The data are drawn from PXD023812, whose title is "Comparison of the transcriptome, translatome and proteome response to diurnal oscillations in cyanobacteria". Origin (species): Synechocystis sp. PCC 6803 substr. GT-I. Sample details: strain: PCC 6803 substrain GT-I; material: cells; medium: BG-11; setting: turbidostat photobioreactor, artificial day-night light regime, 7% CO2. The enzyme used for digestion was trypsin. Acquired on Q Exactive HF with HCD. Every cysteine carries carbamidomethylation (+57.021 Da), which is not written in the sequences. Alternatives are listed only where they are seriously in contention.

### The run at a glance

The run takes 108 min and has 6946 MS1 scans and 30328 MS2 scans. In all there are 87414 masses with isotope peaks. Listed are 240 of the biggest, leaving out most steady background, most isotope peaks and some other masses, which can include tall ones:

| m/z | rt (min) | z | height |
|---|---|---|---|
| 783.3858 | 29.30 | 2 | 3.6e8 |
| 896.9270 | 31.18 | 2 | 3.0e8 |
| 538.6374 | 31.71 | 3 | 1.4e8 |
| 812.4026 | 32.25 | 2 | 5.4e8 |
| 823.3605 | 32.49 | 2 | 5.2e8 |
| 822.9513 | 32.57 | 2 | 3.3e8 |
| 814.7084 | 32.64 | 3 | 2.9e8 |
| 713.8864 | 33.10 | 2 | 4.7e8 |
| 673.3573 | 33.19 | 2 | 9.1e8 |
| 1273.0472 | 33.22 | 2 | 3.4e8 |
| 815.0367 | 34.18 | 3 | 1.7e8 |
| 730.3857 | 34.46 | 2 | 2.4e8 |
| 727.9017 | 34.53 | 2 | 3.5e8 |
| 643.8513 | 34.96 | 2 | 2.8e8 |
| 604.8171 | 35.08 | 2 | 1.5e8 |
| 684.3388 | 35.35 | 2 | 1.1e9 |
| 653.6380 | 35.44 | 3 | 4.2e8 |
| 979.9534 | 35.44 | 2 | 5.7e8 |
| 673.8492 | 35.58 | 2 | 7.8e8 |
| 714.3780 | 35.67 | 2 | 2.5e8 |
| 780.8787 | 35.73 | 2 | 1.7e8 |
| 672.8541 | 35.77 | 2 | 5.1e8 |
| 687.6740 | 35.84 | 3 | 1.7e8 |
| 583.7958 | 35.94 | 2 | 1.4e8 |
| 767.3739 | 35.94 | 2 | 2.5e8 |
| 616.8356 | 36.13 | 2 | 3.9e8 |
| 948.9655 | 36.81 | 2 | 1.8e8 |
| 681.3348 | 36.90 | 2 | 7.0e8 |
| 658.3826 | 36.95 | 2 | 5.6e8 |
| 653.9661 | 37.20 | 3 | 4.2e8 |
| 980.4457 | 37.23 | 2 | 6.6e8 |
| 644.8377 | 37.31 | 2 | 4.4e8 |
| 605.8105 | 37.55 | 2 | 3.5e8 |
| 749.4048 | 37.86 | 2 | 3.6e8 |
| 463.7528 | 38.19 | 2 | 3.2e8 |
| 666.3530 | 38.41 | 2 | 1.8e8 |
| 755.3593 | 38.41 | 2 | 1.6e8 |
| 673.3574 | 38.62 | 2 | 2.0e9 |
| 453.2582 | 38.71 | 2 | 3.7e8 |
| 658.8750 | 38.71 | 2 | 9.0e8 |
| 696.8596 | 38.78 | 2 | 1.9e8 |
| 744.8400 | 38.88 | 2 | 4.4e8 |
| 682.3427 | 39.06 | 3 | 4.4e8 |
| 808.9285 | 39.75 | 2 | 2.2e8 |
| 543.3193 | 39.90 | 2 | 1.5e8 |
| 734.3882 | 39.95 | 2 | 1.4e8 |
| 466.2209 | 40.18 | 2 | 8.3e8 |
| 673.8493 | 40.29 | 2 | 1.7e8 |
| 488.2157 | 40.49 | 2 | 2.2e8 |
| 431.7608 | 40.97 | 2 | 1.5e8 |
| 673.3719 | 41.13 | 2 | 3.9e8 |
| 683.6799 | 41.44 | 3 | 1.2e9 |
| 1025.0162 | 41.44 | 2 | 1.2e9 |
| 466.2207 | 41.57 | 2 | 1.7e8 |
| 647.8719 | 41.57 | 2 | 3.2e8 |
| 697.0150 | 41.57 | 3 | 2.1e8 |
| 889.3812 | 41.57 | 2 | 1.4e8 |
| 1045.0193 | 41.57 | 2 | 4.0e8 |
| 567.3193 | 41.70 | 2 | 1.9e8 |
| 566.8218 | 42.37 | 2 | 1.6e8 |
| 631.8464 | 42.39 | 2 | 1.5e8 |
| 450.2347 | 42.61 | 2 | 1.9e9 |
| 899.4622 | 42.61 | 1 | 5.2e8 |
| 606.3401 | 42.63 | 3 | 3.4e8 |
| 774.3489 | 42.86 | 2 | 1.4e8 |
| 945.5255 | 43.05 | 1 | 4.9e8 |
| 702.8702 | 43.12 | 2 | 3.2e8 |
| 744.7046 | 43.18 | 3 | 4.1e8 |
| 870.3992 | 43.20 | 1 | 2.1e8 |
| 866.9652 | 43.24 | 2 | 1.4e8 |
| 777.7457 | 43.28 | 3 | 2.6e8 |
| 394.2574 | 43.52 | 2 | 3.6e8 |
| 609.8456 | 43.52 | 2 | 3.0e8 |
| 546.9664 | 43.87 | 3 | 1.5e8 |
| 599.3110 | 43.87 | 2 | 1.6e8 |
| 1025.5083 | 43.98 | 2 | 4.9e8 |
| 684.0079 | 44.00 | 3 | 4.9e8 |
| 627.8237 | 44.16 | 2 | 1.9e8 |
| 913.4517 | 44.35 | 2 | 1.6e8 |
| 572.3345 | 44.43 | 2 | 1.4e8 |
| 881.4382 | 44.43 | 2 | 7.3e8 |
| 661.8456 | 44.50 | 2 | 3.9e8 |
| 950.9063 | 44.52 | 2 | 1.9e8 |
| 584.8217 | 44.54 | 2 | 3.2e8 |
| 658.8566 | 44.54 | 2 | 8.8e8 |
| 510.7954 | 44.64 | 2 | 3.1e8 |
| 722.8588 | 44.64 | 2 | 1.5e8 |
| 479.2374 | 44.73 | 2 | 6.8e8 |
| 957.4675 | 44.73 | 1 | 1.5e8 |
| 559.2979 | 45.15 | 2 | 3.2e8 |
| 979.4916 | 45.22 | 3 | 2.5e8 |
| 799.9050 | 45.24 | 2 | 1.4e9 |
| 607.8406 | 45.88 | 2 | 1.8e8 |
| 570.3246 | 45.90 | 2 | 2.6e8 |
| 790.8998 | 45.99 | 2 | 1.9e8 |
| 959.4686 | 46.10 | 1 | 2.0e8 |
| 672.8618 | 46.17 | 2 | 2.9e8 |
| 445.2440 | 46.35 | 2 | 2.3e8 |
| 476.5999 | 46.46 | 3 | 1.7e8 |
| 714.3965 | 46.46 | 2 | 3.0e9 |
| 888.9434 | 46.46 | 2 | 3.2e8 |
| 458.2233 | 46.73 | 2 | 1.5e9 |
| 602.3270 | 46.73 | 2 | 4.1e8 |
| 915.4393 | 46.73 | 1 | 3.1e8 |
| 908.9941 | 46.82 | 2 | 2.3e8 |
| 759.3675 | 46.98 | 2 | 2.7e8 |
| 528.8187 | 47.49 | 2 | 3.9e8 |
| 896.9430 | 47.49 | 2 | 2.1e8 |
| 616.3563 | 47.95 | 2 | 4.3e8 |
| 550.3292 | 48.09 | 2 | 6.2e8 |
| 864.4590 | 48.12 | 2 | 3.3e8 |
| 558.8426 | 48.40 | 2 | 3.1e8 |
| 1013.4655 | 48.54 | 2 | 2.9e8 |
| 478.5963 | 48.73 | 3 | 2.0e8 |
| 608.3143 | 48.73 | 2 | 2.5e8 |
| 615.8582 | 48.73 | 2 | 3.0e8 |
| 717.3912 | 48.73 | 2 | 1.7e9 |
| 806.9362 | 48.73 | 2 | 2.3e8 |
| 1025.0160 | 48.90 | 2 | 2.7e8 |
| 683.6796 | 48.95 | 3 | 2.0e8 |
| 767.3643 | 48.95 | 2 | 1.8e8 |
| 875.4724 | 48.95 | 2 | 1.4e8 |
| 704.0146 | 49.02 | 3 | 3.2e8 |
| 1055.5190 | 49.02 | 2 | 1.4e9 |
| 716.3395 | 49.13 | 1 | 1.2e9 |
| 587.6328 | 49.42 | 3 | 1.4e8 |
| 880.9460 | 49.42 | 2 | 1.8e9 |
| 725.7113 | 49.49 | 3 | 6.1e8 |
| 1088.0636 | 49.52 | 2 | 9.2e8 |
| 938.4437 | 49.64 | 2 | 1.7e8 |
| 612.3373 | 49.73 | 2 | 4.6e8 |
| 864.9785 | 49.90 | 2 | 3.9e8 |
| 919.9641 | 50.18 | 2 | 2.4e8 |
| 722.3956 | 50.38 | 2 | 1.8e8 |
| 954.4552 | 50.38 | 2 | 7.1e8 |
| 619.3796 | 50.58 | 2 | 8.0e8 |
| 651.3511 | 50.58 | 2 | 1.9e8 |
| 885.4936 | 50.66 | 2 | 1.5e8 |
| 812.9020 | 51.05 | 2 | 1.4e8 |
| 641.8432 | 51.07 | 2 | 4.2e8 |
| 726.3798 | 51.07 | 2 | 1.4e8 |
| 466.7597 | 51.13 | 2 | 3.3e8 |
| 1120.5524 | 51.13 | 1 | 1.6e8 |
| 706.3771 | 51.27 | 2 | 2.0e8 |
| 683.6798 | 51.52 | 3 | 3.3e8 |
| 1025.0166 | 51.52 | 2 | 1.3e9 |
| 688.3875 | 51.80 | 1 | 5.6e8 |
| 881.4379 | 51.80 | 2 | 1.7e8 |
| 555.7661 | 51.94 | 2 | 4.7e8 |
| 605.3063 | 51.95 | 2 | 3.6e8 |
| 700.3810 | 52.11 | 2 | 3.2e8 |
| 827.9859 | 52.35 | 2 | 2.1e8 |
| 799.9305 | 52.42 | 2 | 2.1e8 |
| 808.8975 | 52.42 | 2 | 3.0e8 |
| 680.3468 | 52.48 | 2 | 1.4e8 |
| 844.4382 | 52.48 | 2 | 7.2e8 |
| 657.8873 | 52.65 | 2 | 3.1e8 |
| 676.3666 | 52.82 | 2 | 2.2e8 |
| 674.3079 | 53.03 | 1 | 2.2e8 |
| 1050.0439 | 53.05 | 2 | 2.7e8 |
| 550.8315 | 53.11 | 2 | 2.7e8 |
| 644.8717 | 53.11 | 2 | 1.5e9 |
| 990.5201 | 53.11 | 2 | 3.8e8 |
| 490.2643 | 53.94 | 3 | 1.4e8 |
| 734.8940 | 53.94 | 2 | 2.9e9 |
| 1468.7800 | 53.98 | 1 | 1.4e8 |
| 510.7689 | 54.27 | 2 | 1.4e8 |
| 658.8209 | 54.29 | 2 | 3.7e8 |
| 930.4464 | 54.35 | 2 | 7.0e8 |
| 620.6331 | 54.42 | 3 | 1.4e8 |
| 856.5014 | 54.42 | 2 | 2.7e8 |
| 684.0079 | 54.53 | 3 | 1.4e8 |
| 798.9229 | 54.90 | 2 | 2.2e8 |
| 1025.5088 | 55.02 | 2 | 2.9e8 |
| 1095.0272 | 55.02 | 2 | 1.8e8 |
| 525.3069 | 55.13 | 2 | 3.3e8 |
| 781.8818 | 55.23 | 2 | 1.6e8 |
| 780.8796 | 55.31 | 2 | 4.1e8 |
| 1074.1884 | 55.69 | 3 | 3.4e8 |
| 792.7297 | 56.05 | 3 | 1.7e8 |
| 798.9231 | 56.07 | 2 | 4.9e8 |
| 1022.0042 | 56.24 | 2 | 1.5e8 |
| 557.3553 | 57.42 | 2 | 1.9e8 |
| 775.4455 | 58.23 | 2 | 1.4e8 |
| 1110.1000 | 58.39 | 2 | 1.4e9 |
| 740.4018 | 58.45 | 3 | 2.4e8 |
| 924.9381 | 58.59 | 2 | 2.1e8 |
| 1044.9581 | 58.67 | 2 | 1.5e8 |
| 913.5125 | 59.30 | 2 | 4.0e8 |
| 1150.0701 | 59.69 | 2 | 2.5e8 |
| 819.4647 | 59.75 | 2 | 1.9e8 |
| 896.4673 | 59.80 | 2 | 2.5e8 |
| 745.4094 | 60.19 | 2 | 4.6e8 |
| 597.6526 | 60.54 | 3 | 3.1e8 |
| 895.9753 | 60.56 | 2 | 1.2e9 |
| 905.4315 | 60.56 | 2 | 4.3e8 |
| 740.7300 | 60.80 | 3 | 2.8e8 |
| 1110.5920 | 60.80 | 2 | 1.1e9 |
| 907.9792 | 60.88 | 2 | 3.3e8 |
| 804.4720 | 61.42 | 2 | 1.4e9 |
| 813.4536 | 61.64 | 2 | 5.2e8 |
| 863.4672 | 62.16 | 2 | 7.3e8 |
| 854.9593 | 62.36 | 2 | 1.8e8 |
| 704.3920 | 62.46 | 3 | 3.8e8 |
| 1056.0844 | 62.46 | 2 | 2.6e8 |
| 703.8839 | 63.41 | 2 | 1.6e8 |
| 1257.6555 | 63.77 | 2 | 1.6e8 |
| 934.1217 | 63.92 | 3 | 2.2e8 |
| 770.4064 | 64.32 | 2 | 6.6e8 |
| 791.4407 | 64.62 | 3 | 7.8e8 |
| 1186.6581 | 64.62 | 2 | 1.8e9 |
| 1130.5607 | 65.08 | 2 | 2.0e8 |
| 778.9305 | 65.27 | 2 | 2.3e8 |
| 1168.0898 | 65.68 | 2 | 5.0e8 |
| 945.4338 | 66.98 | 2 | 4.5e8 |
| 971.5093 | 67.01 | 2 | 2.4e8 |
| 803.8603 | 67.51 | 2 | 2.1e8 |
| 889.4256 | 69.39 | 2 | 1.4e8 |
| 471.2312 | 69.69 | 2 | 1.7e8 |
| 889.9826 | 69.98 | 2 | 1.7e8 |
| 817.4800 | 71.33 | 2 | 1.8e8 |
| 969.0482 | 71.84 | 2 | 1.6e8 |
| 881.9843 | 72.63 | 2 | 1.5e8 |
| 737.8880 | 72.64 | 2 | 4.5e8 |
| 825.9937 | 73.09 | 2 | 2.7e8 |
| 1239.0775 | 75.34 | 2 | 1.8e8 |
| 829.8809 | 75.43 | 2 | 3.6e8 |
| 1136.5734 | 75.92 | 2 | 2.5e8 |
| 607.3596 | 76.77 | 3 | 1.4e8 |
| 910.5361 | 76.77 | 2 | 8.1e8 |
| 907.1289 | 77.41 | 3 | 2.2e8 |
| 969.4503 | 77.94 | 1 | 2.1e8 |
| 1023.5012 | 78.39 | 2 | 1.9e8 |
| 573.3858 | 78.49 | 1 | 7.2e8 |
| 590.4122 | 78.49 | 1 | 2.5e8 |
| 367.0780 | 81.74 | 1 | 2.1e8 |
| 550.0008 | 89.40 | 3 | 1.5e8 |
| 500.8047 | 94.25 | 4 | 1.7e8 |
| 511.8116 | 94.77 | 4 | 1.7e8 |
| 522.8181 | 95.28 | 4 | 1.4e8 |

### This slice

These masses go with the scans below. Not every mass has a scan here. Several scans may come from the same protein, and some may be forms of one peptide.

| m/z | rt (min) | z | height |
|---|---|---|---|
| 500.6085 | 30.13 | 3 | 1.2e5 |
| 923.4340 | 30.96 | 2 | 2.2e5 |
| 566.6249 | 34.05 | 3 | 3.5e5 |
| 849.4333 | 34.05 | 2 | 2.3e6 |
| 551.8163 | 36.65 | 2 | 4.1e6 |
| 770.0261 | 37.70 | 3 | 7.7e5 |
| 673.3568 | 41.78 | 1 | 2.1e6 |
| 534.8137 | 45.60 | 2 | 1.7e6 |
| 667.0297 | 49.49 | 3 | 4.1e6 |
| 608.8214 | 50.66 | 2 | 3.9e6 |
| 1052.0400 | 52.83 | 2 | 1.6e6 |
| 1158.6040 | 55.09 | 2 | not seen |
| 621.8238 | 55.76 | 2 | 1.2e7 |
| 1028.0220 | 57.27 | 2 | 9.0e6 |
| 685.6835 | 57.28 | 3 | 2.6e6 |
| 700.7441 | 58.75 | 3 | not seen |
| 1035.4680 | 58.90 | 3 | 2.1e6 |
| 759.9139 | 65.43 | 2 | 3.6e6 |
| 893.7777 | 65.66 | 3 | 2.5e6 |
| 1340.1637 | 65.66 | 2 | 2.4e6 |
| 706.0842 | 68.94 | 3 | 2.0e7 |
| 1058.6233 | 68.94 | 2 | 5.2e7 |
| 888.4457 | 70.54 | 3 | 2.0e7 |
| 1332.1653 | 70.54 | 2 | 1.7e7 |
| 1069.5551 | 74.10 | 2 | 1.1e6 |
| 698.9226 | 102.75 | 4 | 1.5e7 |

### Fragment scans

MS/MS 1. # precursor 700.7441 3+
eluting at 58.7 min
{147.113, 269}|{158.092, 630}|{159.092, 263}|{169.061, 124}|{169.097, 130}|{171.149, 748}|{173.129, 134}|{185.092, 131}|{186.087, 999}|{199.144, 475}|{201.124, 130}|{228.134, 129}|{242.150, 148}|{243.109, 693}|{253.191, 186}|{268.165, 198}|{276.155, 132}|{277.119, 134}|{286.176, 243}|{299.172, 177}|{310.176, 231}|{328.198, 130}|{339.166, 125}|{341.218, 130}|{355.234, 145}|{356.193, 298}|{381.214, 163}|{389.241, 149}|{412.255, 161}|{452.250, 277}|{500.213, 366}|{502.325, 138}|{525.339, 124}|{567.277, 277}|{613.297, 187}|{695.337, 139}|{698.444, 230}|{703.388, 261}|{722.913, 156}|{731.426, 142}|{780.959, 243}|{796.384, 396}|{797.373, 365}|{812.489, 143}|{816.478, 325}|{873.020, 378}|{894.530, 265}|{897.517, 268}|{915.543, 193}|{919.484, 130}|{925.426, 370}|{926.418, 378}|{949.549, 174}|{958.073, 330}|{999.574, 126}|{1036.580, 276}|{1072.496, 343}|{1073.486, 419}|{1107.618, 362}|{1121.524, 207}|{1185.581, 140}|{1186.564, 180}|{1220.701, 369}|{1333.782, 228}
Identified fragments:
ion	m/z
y1	147.113
y2	276.155
y3	389.241
y4	502.325
y6	698.444
y7	812.489
y8	949.549
y9	1036.580
y10	1107.618
y11	1220.701
y12	1333.782
y13 2+	731.426
y14 2+	780.959
y15 2+	816.478
y16 2+	873.020
y18 2+	958.073
b2	186.087
b3	243.109
b4	356.193
y13-NH3 2+	722.913
b2-NH3	169.061
b4-NH3	339.166
b5-NH3	452.250
a2	158.092
a4	328.198
int(VQ)	228.134
int(QI)	242.150
int(AVQ)	299.172
int(VQI)	341.218
int(QIL)	355.234
int(LAVQ)	412.255
Best hit: NAGLLAVQILASHNPVLLEK
Estimated probability: 99%
Close rivals: -

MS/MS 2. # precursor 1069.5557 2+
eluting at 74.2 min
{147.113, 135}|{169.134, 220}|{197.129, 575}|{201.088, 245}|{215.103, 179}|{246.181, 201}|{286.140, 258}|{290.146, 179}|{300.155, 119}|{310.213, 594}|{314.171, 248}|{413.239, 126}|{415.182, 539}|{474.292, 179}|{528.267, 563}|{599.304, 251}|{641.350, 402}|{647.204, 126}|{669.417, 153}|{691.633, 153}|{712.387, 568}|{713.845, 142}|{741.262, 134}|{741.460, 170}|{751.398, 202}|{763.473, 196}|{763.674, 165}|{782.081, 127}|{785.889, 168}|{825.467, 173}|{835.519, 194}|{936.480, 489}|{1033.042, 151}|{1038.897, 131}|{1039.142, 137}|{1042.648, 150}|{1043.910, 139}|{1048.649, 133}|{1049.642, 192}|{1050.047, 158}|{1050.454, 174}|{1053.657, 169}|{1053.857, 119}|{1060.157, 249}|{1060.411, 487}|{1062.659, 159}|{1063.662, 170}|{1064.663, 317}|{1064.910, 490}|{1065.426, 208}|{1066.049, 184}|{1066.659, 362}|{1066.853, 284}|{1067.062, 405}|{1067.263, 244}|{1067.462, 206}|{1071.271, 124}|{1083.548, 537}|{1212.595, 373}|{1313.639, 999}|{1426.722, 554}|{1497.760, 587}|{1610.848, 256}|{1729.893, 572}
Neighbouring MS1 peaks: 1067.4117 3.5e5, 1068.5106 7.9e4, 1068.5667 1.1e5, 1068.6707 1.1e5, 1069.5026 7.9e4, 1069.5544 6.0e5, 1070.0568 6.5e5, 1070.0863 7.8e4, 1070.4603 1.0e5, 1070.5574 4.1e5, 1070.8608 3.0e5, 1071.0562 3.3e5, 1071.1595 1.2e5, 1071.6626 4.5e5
Identified fragments:
ion	m/z
y1	147.113
y2	246.181
y4	474.292
y6	751.398
y8	936.480
y9	1083.548
y10	1212.595
y11	1313.639
y12	1426.722
y13	1497.760
y14	1610.848
b2	215.103
b3	286.140
b4	415.182
b5	528.267
b6	641.350
b7	712.387
b8	825.467
int(AE)	201.088
int(VAE)	300.155
int(AEL)	314.171
int(VAEL)	413.239
Best hit: DVAELLALTEFGQNYDIVK
Estimated probability: 99%
Close rivals: -

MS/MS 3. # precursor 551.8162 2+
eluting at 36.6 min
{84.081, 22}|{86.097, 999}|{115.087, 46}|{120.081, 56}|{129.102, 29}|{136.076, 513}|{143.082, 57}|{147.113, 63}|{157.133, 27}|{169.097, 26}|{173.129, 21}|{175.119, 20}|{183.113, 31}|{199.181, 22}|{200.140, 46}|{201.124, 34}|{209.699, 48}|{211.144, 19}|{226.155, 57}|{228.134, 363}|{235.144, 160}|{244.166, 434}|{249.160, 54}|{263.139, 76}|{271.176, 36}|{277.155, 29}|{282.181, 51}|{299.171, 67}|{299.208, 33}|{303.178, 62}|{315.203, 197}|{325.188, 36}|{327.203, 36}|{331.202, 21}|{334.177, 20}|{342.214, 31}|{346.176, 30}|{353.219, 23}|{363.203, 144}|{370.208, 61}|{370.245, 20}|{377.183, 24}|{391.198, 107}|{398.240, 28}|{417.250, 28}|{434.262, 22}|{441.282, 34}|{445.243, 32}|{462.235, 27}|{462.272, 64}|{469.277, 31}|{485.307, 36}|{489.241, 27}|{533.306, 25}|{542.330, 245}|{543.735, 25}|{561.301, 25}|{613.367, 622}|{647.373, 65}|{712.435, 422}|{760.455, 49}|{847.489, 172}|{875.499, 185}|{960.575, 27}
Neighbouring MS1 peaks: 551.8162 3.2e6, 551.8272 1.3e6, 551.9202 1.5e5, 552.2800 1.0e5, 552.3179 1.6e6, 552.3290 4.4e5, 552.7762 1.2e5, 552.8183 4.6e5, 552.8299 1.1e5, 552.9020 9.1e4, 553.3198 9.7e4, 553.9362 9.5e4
Identified fragments:
ion	m/z
y1	147.113
y2	244.166
y3	315.203
y5	485.307
y6	542.330
y7	613.367
y8	712.435
y9	875.499
b3	228.134
b4	391.198
b6	561.301
y1-H2O	129.102
y2-H2O	226.155
a3	200.140
a4	363.203
a6	533.306
int(AP)	169.097
int(YV-CO)	235.144
int(LY-CO)	249.160
int(YV)	263.139
int(LY)	277.155
int(IAP)	282.181
int(AGGI)	299.171
int(GLY)	334.177
K-NH3 immonium	84.081
L/I immonium	86.097
Y immonium	136.076
Best hit: GGLYVAGGIAPK
Estimated probability: 99%
Close rivals: -

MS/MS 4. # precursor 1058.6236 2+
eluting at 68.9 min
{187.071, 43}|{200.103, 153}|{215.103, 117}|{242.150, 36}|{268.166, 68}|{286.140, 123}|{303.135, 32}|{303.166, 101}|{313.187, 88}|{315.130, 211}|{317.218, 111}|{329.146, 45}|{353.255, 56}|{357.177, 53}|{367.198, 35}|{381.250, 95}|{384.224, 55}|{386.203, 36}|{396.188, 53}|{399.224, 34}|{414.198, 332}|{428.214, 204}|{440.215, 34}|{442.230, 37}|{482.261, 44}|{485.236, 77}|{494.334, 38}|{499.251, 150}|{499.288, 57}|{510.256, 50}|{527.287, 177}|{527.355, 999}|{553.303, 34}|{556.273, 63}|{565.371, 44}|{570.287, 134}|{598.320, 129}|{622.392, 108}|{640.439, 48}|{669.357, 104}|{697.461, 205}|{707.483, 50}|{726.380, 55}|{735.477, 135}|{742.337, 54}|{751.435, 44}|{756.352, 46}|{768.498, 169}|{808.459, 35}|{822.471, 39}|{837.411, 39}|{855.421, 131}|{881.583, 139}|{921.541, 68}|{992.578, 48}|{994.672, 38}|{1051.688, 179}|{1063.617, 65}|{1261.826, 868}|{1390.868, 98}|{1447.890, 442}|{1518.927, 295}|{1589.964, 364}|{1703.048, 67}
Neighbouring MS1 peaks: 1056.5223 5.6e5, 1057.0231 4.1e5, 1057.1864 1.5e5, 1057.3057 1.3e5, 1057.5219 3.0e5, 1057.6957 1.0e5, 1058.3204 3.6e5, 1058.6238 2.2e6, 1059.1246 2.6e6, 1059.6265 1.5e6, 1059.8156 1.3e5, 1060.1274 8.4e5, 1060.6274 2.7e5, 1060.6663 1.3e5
Identified fragments:
ion	m/z
y3	317.218
y5	527.355
y6	640.439
y7	697.461
y8	768.498
y9	881.583
y10	994.672
y11	1051.688
y13	1261.826
y14	1390.868
y15	1447.890
y16	1518.927
y17	1589.964
y18	1703.048
b2	215.103
b3	286.140
b4	414.198
b5	527.287
b6	598.320
b7	669.357
b8	726.380
b9	855.421
b4-H2O	396.188
b5-NH3	510.256
b9-H2O	837.411
a4	386.203
a5	499.288
int(DA)	187.071
int(AQ)	200.103
int(QI)	242.150
int(PIG)	268.166
int(AQI)	313.187
int(DAQ)	315.130
int(AAGE)	329.146
int(PIGL)	381.250
int(AQIA)	384.224
int(DAQI)	428.214
int(PIGLL)	494.334
int(PIGLLA)	565.371
Best hit: VDAQIAAGEPIGLLAGIPIGIK
Estimated probability: 99%
Close rivals: -

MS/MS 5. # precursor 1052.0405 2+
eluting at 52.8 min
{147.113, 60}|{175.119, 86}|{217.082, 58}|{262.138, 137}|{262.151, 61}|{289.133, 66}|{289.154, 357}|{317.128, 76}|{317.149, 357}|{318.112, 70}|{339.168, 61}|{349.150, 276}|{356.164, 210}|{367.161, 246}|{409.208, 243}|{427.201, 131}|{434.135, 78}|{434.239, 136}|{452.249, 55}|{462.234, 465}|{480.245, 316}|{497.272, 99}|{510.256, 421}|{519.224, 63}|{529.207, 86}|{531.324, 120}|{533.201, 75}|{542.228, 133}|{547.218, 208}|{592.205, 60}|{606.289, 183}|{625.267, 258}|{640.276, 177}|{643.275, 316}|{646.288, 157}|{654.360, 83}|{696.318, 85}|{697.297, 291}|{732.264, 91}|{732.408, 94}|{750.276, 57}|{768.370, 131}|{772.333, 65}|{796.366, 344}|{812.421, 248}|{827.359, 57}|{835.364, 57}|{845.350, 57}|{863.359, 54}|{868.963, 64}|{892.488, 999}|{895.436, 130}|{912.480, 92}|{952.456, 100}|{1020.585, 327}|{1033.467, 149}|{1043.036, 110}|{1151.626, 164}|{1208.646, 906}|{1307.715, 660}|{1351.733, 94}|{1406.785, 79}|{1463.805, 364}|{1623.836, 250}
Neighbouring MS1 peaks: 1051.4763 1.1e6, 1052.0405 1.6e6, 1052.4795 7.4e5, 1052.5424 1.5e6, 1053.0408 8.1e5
Identified fragments:
ion	m/z
y1	175.119
y2	262.151
y5	531.324
y8	892.488
y9	1020.585
y10	1151.626
y11	1208.646
y12	1307.715
y12 2+	654.360
y13	1406.785
y14	1463.805
y14 2+	732.408
y15	1623.836
y15 2+	812.421
y16 2+	868.963
y17 2+	912.480
b4	367.161
b5	480.245
b6	640.276
b7	697.297
b8	796.366
b9	895.436
b10	952.456
b4-H2O	349.150
b5-H2O	462.234
a4	339.168
a5	452.249
a8	768.370
prec-H2O 2+	1043.036
int(CGV)	317.128
Best hit: (pyro)-QPASLCGVVGMKPTYGLVSR
Estimated probability: 99%
Close rivals: -

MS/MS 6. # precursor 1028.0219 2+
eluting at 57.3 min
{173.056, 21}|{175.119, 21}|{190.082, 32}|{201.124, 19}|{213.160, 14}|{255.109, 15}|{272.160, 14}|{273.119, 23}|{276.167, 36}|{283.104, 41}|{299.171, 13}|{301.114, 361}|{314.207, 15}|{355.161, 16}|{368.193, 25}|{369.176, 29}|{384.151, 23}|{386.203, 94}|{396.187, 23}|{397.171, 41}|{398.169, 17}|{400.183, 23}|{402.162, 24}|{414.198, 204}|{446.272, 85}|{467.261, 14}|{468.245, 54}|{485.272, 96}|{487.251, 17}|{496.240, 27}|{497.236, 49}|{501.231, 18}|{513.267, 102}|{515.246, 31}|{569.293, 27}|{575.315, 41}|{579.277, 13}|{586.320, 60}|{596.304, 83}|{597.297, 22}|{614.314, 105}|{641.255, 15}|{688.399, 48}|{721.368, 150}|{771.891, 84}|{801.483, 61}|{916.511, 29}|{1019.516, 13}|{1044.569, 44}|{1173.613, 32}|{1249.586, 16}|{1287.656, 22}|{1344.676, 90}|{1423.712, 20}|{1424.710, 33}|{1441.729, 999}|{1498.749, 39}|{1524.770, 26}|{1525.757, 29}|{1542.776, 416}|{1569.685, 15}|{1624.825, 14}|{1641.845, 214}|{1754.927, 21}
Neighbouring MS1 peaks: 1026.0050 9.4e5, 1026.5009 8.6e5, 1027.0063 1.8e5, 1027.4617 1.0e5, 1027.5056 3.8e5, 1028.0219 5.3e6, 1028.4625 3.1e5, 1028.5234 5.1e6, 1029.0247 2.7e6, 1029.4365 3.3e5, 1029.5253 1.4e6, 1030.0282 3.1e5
Identified fragments:
ion	m/z
y1	175.119
y2	276.167
y4	446.272
y5	575.315
y6	688.399
y7	801.483
y8	916.511
y9	1044.569
y10	1173.613
y11	1287.656
y12	1344.676
y13	1441.729
y13 2+	721.368
y14	1542.776
y14 2+	771.891
y15	1641.845
y16	1754.927
b2	173.056
b3	301.114
b4	414.198
b5	513.267
b6	614.314
y13-H2O	1423.712
y13-NH3	1424.710
y14-H2O	1524.770
y14-NH3	1525.757
y15-NH3	1624.825
b3-H2O	283.104
b4-H2O	396.187
b4-NH3	397.171
b5-NH3	496.240
b6-H2O	596.304
a3	273.119
a4	386.203
a5	485.272
a6	586.320
prec-NH3 2+	1019.516
int(VT)	201.124
int(IV)	213.160
int(GIT)	272.160
int(GQI)	299.171
int(IVT)	314.207
int(PGNE)	398.169
int(PGNEQD)	641.255
Best hit: N(deam)GQIVTPGNEQDILEGITR
Estimated probability: 85%
Close rivals: something unlisted, 15%

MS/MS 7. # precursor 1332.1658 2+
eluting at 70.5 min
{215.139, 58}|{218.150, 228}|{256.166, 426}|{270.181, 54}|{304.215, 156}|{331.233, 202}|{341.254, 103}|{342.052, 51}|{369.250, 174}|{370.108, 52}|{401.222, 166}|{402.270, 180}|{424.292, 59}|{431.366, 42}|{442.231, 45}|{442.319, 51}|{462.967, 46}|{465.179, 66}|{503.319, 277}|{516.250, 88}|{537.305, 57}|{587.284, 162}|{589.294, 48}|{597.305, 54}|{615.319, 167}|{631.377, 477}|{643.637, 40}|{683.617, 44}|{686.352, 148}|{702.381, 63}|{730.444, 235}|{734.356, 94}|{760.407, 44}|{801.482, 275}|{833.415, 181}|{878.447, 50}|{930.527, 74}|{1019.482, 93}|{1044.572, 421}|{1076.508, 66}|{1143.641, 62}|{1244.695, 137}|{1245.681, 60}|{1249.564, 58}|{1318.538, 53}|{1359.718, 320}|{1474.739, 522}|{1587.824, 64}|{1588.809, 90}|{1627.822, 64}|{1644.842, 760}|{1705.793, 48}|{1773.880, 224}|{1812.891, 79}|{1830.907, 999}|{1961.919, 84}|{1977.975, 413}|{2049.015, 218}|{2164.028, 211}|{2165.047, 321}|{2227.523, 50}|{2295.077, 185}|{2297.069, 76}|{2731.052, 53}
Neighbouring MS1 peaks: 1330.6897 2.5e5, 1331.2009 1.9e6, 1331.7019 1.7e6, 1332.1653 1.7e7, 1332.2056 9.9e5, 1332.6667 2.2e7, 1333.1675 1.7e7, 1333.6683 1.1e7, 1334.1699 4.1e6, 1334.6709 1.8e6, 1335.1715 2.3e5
Identified fragments:
ion	m/z
y2	218.150
y3	331.233
y4	402.270
y5	503.319
y6	631.377
y7	730.444
y8	801.482
y9	930.527
y10	1044.572
y11	1143.641
y13	1359.718
y14	1474.739
y15	1587.824
y16	1644.842
y17	1773.880
y18	1830.907
y19	1977.975
y20	2049.015
y21	2164.028
y22	2295.077
b3	256.166
b4	369.250
b6	615.319
b7	686.352
b8	833.415
b10	1019.482
b11	1076.508
y16-NH3	1627.822
y17-H2O 2+	878.447
y18-H2O	1812.891
b6-H2O	597.305
a4	341.254
int(GVI)	270.181
int(GVIM)	401.222
int(MDAF)	465.179
y21 isotope	2165.047
Best hit: VGVIMDAFGEGLDDTVNEAVQTAIAK
Estimated probability: 99%
Close rivals: -

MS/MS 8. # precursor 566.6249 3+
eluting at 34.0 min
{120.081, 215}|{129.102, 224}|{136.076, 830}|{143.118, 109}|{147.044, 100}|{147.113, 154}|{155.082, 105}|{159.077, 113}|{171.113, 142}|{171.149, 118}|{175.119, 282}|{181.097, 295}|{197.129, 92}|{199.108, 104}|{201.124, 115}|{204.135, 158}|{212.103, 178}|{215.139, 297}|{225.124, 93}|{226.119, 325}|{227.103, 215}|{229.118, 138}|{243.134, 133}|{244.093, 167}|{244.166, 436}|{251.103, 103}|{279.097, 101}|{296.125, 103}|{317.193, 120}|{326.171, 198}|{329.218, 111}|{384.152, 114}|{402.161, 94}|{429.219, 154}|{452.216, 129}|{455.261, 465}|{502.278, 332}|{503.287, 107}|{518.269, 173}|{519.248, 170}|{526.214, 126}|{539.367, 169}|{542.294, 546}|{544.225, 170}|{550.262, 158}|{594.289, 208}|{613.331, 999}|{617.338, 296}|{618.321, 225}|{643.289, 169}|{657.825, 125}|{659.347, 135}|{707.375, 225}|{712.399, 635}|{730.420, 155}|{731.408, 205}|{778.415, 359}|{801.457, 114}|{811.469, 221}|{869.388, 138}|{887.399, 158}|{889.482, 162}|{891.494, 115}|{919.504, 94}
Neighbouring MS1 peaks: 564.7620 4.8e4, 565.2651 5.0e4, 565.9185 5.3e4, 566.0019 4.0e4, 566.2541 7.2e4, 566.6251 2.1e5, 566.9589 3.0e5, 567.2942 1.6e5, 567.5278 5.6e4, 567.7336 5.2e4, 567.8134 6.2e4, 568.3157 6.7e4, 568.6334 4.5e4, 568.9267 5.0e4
Identified fragments:
ion	m/z
y1	147.113
y2	244.166
y4	455.261
y5	542.294
y6	613.331
y7	712.399
y8	811.469
b2	243.134
b8	887.399
y1-H2O	129.102
b2-H2O	225.124
b3-H2O	326.171
b8-H2O	869.388
a2	215.139
int(PESTE)	544.225
int(PESTEV)	643.289
Best hit: ELTPESTEVVASPNPK
Estimated probability: 99%
Close rivals: -

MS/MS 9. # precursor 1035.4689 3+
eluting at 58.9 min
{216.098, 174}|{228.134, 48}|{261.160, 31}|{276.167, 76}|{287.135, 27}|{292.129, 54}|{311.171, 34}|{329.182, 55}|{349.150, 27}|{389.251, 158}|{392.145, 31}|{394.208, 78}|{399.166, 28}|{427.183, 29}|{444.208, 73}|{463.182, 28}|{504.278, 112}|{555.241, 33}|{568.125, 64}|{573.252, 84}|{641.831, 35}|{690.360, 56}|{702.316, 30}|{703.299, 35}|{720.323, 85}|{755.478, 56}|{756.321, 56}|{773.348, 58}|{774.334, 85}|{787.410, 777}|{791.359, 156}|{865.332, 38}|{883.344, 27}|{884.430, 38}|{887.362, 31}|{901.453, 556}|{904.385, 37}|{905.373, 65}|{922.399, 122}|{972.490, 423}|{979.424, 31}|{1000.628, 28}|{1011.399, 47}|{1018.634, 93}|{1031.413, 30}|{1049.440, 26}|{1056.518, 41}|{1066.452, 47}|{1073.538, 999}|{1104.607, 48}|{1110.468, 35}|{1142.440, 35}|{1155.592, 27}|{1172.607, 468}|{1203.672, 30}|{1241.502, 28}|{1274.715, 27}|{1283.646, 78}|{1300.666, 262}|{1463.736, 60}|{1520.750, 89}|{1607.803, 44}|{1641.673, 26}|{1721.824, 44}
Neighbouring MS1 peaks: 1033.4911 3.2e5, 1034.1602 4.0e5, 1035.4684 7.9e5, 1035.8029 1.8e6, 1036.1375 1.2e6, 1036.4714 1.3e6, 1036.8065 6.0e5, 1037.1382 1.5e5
Identified fragments:
ion	m/z
y2	276.167
y3	389.251
y4	504.278
y5	690.360
y6	787.410
y6 2+	394.208
y7	901.453
y8	972.490
y9	1073.538
y10	1172.607
y11	1300.666
y12	1463.736
y13	1520.750
y15	1721.824
b2	216.098
b3	329.182
b4	444.208
b5	573.252
b6	720.323
b7	791.359
b8	922.399
b9	979.424
b10	1066.452
b16	1641.673
y7-NH3	884.430
y9-NH3	1056.518
y11-NH3	1283.646
y11-H2O 2+	641.831
b3-H2O	311.171
b4-NH3	427.183
b5-H2O	555.241
b6-H2O	702.316
b6-NH3	703.299
b7-H2O	773.348
b7-NH3	774.334
b8-H2O	904.385
b8-NH3	905.373
int(NL)	228.134
int(TAN)	287.135
int(YQ)	292.129
int(GYQ)	349.150
int(DEF)	392.145
int(PWD)	399.166
int(DEFA)	463.182
Best hit: TNLDEFAMGSSTENSGYQVTANPWDLTR
Estimated probability: 99%
Close rivals: -

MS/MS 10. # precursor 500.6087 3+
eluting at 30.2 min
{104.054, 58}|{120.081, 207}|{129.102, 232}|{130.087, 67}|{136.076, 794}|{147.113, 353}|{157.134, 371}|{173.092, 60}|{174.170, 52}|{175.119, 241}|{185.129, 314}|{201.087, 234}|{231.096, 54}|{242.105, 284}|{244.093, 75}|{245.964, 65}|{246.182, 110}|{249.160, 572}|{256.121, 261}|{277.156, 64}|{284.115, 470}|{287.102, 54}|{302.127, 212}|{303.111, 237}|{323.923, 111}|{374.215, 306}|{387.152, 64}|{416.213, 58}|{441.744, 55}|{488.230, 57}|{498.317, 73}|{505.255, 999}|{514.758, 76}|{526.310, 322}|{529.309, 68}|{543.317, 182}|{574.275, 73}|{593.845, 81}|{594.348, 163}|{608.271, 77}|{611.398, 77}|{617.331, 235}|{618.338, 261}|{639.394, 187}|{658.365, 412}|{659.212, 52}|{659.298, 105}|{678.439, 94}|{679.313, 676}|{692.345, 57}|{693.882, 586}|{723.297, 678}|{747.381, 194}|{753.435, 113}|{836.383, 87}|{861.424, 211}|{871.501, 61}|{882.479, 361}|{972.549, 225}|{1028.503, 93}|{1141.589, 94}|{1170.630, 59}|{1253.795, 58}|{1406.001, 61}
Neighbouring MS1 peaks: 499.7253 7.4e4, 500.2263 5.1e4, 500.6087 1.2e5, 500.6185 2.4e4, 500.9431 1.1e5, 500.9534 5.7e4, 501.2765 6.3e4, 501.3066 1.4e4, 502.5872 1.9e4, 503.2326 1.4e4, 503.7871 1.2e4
Identified fragments:
ion	m/z
y1	175.119
y3	374.215
y4	505.255
y5	618.338
y6	747.381
y7	861.424
b4	526.310
b5	639.394
b6	753.435
b7	882.479
b7 2+	441.744
y4-NH3	488.230
a4	498.317
a5	611.398
M immonium	104.054
Best hit: IRQQLNEIMAQR
Estimated probability: 99%
Close rivals: -

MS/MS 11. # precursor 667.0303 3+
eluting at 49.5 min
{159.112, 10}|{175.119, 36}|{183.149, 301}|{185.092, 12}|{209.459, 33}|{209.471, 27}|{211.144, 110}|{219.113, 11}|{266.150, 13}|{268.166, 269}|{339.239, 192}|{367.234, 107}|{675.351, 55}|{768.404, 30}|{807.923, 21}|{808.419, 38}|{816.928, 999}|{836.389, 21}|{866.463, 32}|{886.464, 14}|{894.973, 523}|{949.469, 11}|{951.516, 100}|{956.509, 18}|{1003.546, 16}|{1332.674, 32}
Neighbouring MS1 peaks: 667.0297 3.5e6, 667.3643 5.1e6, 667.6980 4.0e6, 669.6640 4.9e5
Identified fragments:
ion	m/z
y1	175.119
y7	836.389
y8	949.469
y11 2+	675.351
y13 2+	768.404
y14 2+	816.928
y15 2+	866.463
y16 2+	894.973
y17 2+	951.516
b2	211.144
b3	268.166
b4	367.234
y11-NH3	1332.674
y14-H2O 2+	807.923
y14-NH3 2+	808.419
y16-NH3 2+	886.464
a2	183.149
a4	339.239
int(PS)	185.092
Best hit: PIGVPSVPFRLPGSQYER
Estimated probability: 99%
Close rivals: -

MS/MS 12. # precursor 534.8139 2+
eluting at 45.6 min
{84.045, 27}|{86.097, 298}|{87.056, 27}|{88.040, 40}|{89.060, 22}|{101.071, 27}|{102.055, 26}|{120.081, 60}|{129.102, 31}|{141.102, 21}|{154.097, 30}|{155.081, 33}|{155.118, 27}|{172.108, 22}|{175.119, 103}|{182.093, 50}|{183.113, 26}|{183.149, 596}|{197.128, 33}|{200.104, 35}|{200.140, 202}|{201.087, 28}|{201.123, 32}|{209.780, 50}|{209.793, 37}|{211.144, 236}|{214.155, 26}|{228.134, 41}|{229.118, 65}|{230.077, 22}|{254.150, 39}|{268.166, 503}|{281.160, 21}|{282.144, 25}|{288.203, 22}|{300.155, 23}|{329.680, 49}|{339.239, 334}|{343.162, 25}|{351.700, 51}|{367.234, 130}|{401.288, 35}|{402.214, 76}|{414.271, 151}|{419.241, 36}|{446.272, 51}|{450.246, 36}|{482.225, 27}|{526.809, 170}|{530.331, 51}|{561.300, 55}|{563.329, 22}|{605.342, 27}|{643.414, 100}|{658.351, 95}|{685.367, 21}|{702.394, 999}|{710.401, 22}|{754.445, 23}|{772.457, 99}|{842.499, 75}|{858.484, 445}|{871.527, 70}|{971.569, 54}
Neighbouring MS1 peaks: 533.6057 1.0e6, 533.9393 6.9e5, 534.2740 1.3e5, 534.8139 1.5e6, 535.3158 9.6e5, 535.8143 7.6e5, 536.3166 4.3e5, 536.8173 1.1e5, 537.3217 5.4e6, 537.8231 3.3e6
Compared with scan 11, this peptide measures about 930.46 Da lighter. Shared peaks include scan 11's b2, b3, b4 and y1. Moved by the same mass, divided by the ion's charge: scan 11's y14 2+ to 351.700 (y6 2+ here).
Identified fragments:
ion	m/z
y1	175.119
y3	419.241
y5	605.342
y6	702.394
y6 2+	351.700
y8	858.484
y9	971.569
b2	211.144
b3	268.166
b4	367.234
y3-NH3	402.214
y6-NH3	685.367
b5-H2O	446.272
a2	183.149
a4	339.239
int(VP)	197.128
int(GVP)	254.150
L/I immonium	86.097
F immonium	120.081
Best hit: PIGVPSVPFR
Estimated probability: 99%
Close rivals: -

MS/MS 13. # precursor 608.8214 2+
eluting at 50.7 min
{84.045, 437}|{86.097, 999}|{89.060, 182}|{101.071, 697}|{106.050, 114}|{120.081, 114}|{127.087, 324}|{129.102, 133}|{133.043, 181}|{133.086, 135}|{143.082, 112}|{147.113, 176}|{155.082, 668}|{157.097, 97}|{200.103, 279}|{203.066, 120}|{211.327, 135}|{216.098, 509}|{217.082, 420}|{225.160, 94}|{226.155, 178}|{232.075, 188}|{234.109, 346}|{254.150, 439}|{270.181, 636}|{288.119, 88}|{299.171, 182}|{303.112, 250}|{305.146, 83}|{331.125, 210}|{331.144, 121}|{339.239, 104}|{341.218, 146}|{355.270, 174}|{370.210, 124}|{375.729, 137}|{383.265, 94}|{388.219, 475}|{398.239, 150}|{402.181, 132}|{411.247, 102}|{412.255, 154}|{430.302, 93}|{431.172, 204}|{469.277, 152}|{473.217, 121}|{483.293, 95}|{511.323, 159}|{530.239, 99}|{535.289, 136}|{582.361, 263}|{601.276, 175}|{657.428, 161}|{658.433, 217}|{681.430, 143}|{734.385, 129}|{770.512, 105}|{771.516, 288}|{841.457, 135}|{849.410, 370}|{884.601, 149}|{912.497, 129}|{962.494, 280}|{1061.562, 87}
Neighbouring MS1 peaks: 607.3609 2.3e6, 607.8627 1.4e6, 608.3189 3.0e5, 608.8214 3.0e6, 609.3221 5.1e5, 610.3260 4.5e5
Identified fragments:
ion	m/z
y1	106.050
y2	234.109
y3	305.146
b2	157.097
b3	270.181
b4	383.265
b6	511.323
b7	582.361
b8	681.430
b9	841.457
b10	912.497
y2-H2O	216.098
y2-NH3	217.082
y3-NH3	288.119
a2	129.102
a4	355.270
int(GAA)	200.103
int(GAAV)	299.171
int(CAA)	303.112
int(AVC)	331.144
int(GLIG)	341.218
int(AAVC)	402.181
int(CAAQ)	431.172
Q-NH3 immonium	84.045
L/I immonium	86.097
Q immonium	101.071
C(cam) immonium	133.043
Best hit: VGLIGAAVCAAQS
Estimated probability: 99%
Close rivals: -
Likely also present: SDQLLVQGLLK/2 at m/z 607.36, with y1 147.113, b2 203.066, b3 331.125, y4 430.302, y6 657.428, y7 770.512

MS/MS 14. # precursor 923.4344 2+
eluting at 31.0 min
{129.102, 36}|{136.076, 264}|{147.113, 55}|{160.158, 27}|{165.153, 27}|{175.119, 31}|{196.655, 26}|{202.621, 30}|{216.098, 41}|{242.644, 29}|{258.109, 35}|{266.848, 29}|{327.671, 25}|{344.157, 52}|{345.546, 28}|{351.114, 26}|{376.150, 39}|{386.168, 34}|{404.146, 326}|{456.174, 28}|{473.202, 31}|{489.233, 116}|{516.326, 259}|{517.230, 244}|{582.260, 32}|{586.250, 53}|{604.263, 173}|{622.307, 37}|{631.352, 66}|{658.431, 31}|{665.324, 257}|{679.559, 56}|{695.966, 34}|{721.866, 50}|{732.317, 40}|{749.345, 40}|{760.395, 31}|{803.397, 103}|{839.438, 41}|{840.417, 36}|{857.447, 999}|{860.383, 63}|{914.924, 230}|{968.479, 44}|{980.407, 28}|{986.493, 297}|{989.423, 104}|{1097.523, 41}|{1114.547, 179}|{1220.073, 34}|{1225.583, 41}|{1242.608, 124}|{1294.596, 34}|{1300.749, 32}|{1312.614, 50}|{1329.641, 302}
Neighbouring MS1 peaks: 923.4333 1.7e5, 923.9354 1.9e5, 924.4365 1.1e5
Identified fragments:
ion	m/z
y1	147.113
y4	516.326
y5	631.352
y6	760.395
y7	857.447
y8	986.493
y9	1114.547
y10	1242.608
y11	1329.641
y11 2+	665.324
y12 2+	721.866
y13 2+	803.397
b3	404.146
b4	517.230
b5	604.263
b6	732.317
b7	860.383
b8	989.423
y1-H2O	129.102
y7-H2O	839.438
y7-NH3	840.417
y8-H2O	968.479
y9-NH3	1097.523
y10-NH3	1225.583
y11-NH3	1312.614
b5-H2O	586.250
a3	376.150
a4	489.233
prec-NH3 2+	914.924
int(SQ)	216.098
int(QE)	258.109
int(SQQ)	344.157
int(QQE)	386.168
int(PEDN)	456.174
int(SQQE)	473.202
Y immonium	136.076
Best hit: (pyro)-QEYLSQQEPEDNRVK
Estimated probability: 99%
Close rivals: -

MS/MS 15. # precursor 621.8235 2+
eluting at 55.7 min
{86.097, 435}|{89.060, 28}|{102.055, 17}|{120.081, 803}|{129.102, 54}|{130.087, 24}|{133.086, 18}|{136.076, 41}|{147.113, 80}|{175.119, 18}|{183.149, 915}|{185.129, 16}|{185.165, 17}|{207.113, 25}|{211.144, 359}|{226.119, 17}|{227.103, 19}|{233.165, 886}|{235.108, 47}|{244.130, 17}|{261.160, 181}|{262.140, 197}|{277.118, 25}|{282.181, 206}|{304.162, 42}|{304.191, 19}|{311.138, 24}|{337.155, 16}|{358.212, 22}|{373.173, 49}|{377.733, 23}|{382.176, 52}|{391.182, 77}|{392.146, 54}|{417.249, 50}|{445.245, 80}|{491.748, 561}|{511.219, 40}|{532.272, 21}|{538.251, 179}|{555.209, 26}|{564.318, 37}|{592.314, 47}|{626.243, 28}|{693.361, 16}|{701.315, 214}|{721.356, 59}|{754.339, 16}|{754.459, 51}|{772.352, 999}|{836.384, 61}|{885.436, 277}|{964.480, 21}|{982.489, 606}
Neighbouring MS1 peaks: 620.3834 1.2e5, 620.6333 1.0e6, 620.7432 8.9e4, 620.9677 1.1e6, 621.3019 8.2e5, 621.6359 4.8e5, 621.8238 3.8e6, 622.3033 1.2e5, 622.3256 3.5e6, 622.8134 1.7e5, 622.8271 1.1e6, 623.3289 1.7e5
Identified fragments:
ion	m/z
y1	147.113
y2	262.140
y3	391.182
y4	538.251
y5	701.315
y6	772.352
y7	885.436
y8	982.489
y8 2+	491.748
b2	261.160
b3	358.212
y1-H2O	129.102
y1-NH3	130.087
y2-H2O	244.130
y3-H2O	373.173
y6-H2O	754.339
y8-H2O	964.480
a2	233.165
int(LP-CO)	183.149
int(IA)	185.129
int(AY-CO)	207.113
int(LP)	211.144
int(AY)	235.108
int(FE)	277.118
int(PIA)	282.181
int(YF)	311.138
int(AYF)	382.176
int(FED)	392.146
int(PIAY)	445.245
int(AYFE)	511.219
int(YFED)	555.209
int(PIAYF)	592.314
int(PIAYFE)	721.356
L/I immonium	86.097
E immonium	102.055
F immonium	120.081
Y immonium	136.076
Best hit: FLPIAYFEDK
Estimated probability: 99%
Close rivals: -

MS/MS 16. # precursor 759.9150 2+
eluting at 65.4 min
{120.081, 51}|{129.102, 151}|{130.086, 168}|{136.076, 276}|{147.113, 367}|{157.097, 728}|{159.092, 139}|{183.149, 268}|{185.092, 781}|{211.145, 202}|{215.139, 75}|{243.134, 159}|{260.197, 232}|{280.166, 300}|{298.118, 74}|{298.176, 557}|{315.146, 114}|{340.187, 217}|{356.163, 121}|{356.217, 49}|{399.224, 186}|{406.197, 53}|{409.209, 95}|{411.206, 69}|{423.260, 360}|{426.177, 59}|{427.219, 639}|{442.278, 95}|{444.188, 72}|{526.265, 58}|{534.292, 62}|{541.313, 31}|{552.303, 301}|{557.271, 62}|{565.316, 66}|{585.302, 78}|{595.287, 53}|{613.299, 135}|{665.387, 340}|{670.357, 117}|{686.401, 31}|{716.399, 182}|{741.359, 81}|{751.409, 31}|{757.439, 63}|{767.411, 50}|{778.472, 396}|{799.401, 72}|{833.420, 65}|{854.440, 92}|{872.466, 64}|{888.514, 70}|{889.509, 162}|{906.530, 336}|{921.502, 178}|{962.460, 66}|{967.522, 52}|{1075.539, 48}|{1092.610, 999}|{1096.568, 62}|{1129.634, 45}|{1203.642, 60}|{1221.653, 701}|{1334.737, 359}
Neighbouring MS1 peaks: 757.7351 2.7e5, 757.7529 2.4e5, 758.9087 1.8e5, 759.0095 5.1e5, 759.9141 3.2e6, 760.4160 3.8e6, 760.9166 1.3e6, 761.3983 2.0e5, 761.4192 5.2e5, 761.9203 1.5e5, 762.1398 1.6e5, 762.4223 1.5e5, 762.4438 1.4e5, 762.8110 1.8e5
Identified fragments:
ion	m/z
y1	147.113
y2	260.197
y3	423.260
y4	552.303
y5	665.387
y6	778.472
y7	906.530
y8	1092.610
y9	1221.653
y10	1334.737
y11 2+	716.399
b2	185.092
b3	298.176
b4	427.219
b5	613.299
b6	741.359
b7	854.440
b8	967.522
b9	1096.568
y1-H2O	129.102
y1-NH3	130.086
y4-H2O	534.292
y7-H2O	888.514
y7-NH3	889.509
y9-H2O	1203.642
b3-H2O	280.166
b4-H2O	409.209
b5-H2O	595.287
a2	157.097
a4	399.224
a5	585.302
int(PL-CO)	183.149
int(PL)	211.145
int(LE-CO)	215.139
int(LE)	243.134
int(WQ)	315.146
int(PLE)	340.187
int(LLE)	356.217
int(LEY)	406.197
int(EWQ-H2O)	426.177
int(EWQ)	444.188
int(PLEW)	526.265
int(WQLL)	541.313
int(LEWQ)	557.271
int(PLEWQL)	767.411
Y immonium	136.076
W immonium	159.092
Best hit: SPLEWQLLEYLK
Estimated probability: 99%
Close rivals: -

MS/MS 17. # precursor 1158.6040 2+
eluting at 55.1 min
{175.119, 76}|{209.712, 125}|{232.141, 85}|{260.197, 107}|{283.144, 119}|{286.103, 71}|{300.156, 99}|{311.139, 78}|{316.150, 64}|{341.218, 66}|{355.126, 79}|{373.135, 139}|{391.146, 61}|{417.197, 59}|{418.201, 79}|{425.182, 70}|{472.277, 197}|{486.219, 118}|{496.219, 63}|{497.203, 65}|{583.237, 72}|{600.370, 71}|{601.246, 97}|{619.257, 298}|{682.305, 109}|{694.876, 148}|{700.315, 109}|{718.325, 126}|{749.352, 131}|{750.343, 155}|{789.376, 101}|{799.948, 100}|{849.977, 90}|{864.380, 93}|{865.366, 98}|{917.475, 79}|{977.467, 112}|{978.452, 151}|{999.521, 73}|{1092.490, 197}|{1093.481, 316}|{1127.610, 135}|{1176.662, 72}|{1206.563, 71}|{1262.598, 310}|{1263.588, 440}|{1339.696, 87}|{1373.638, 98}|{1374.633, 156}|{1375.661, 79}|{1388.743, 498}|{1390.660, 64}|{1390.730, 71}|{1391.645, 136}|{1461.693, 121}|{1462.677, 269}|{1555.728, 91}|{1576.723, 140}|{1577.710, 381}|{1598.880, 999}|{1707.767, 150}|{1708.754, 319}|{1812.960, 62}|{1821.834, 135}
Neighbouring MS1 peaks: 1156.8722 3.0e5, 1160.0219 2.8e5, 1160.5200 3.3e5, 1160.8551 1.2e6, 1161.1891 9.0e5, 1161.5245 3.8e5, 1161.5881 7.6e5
Identified fragments:
ion	m/z
y2	260.197
y4	472.277
y5	600.370
y10	1176.662
y12	1388.743
y12 2+	694.876
y14	1598.880
y14 2+	799.948
y16	1812.960
b4	391.146
b6	619.257
b7	718.325
b3-H2O	286.103
b4-H2O	373.135
b5-H2O	486.219
b6-H2O	601.246
b7-H2O	700.315
int(SLD)	316.150
int(TSLD)	417.197
Best hit: DSTSLDVPIPDYTQALKPDLK
Estimated probability: 90%
Close rivals: -

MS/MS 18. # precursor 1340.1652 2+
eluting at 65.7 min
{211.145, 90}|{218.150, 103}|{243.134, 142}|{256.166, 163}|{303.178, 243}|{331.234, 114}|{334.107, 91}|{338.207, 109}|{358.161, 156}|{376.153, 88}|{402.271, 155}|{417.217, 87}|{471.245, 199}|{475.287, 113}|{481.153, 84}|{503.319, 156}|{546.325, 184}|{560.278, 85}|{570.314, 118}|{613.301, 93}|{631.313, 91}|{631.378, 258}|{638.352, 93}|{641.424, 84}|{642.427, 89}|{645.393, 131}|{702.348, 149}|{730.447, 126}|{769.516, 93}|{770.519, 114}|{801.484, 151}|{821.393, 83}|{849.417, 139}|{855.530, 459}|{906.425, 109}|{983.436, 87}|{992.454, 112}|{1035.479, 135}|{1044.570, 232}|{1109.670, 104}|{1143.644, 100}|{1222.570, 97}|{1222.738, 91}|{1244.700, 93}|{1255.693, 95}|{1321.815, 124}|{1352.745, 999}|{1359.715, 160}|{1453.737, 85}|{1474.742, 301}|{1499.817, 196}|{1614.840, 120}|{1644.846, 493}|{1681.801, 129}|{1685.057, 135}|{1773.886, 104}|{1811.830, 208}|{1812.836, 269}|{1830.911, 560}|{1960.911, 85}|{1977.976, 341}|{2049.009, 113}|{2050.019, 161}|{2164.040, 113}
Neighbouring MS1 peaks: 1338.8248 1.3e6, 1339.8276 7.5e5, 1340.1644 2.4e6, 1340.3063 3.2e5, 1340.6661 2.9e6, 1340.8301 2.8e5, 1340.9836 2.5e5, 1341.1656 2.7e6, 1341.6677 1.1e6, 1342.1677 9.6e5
Compared with scan 7, this peptide measures about 16.00 Da heavier. Recurring here: scan 7's y13, y14, y16, y17, y18, y19, y20 and y21. Shifted by that mass: scan 7's b6 to 631.313, b7 to 702.348, b8 to 849.417, b10 to 1035.479.
Identified fragments:
ion	m/z
y2	218.150
y3	331.234
y4	402.271
y5	503.319
y6	631.378
y7	730.447
y8	801.484
y10	1044.570
y11	1143.644
y13	1359.715
y14	1474.742
y16	1644.846
y17	1773.886
y18	1830.911
y19	1977.976
y20	2049.009
y21	2164.040
b3	256.166
b6	631.313
b7	702.348
b8	849.417
b10	1035.479
b6-H2O	613.301
b7-CH4SO	638.352
int(M(ox)DA)	334.107
int(IM(ox)D)	376.153
int(GVIM(ox))	417.217
y20 isotope	2050.019
Best hit: VGVIM(ox)DAFGEGLDDTVNEAVQTAIAK
Estimated probability: 99%
Close rivals: -

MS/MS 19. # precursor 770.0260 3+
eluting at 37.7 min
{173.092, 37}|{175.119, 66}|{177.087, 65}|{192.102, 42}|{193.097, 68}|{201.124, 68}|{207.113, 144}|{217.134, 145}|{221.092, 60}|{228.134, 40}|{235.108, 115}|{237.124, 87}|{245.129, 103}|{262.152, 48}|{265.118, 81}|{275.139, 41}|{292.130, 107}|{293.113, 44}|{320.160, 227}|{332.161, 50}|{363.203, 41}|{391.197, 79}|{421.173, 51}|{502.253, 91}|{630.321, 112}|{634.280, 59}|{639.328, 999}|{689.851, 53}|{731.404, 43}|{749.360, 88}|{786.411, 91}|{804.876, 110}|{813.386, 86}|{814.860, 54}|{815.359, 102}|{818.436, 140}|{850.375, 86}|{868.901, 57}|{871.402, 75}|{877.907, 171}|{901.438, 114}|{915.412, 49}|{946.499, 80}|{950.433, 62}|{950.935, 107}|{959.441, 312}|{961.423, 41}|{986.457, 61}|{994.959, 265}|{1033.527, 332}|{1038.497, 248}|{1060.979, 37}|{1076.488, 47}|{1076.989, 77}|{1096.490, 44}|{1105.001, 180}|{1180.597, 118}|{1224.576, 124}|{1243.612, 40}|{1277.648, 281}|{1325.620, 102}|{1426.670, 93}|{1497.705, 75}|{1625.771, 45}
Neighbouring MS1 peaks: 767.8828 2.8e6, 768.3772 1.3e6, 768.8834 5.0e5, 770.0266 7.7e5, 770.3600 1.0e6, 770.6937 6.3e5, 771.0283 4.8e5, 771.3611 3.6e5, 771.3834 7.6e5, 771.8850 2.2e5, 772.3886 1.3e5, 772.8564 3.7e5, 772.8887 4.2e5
Identified fragments:
ion	m/z
y2	177.087
y5	502.253
y7	786.411
y8	901.438
y9	1038.497
y10	1224.576
y11	1325.620
y12	1426.670
y13	1497.705
y13 2+	749.360
y14	1625.771
y14 2+	813.386
y15 2+	877.907
y16 2+	959.441
y17 2+	994.959
y18 2+	1076.488
y19 2+	1105.001
b3	320.160
b4	391.197
y14-NH3 2+	804.876
y15-H2O 2+	868.901
y16-H2O 2+	950.433
y16-NH3 2+	950.935
y19-NH3 2+	1096.490
a4	363.203
int(AT)	173.092
int(GY-CO)	193.097
int(LS)	201.124
int(YA-CO)	207.113
int(GY)	221.092
int(YA)	235.108
int(YE-CO)	265.118
int(GYA)	292.130
int(YE)	293.113
int(YEQ)	421.173
y18 2+ isotope	1076.989
Best hit: VGYAYEQATTWHDRQPDLSA
Estimated probability: 99%
Close rivals: -

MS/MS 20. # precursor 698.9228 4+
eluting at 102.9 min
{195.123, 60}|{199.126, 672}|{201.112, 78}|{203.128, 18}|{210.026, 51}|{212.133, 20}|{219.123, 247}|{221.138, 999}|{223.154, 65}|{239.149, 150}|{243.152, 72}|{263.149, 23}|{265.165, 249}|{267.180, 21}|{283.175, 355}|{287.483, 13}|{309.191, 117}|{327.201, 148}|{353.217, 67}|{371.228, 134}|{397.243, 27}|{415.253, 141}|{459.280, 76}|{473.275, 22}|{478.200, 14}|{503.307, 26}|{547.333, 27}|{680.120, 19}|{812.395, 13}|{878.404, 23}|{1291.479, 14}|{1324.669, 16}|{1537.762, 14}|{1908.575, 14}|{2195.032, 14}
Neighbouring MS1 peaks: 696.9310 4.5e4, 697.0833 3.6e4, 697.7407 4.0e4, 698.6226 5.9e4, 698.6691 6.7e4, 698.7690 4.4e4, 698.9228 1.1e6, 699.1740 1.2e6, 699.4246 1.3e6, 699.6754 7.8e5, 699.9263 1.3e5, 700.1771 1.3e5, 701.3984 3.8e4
Identified fragments: no assignments
Best hit: no confident match

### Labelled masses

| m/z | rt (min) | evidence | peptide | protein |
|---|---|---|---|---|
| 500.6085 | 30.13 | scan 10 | IRQQLNEIMAQR | clpP3 |
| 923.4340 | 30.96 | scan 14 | (pyro)-QEYLSQQEPEDNRVK | Slr1512 protein (P73953) |
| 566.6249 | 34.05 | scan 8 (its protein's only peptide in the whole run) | ELTPESTEVVASPNPK | suhB (rests on one peptide) |
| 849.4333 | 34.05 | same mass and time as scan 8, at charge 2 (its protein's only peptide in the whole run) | ELTPESTEVVASPNPK | suhB (rests on one peptide) |
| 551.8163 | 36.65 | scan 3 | GGLYVAGGIAPK | glk |
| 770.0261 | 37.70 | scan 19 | VGYAYEQATTWHDRQPDLSA | gatA |
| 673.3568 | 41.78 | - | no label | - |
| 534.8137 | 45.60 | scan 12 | PIGVPSVPFR | clpP3 |
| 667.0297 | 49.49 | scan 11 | PIGVPSVPFRLPGSQYER | clpP3 |
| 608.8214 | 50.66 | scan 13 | VGLIGAAVCAAQS | glk |
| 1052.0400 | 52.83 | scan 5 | (pyro)-QPASLCGVVGMKPTYGLVSR | gatA |
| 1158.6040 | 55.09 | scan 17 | DSTSLDVPIPDYTQALKPDLK | gatA |
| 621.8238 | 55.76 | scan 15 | FLPIAYFEDK | ilvE |
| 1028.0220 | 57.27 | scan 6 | N(deam)GQIVTPGNEQDILEGITR | ilvE |
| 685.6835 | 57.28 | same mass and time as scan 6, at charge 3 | N(deam)GQIVTPGNEQDILEGITR | ilvE |
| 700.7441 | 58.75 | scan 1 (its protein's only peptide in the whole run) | NAGLLAVQILASHNPVLLEK | purE (rests on one peptide) |
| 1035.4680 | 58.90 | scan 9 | TNLDEFAMGSSTENSGYQVTANPWDLTR | gatA |
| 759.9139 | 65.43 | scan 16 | SPLEWQLLEYLK | glk |
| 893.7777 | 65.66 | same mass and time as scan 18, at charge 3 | VGVIM(ox)DAFGEGLDDTVNEAVQTAIAK | gatA |
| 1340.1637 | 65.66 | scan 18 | VGVIM(ox)DAFGEGLDDTVNEAVQTAIAK | gatA |
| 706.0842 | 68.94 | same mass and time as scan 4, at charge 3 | VDAQIAAGEPIGLLAGIPIGIK | gatA |
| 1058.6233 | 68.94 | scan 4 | VDAQIAAGEPIGLLAGIPIGIK | gatA |
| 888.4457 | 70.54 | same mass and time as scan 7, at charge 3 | VGVIMDAFGEGLDDTVNEAVQTAIAK | gatA |
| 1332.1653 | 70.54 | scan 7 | VGVIMDAFGEGLDDTVNEAVQTAIAK | gatA |
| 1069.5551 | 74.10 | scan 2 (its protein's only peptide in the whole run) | DVAELLALTEFGQNYDIVK | slr0889 (rests on one peptide) |
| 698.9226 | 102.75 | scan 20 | no label | - |

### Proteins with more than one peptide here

- Scans 3, 13 and 16: 3 peptides of Glucokinase (glk, Q55855). These scans cover residues 184-195, 295-306 and 343-355 of its 355 residues.
- Scans 4, 5, 7, 9, 17, 18 and 19: 6 peptides of Glutamyl-tRNA(Gln) amidotransferase subunit A (gatA, P73558). These scans cover residues 54-75, 118-145, 177-196, 233-253, 257-282 and 464-483 of its 483 residues.
- Scans 6 and 15: 2 peptides of Probable branched-chain-amino-acid aminotransferase (ilvE, P54691). These scans cover residues 4-13 and 201-219 of its 305 residues.
- Scans 10, 11 and 12: 3 peptides of Probable ATP-dependent Clp protease proteolytic subunit 3 (clpP3, P74467). These scans cover residues 2-19 and 150-161 of its 202 residues.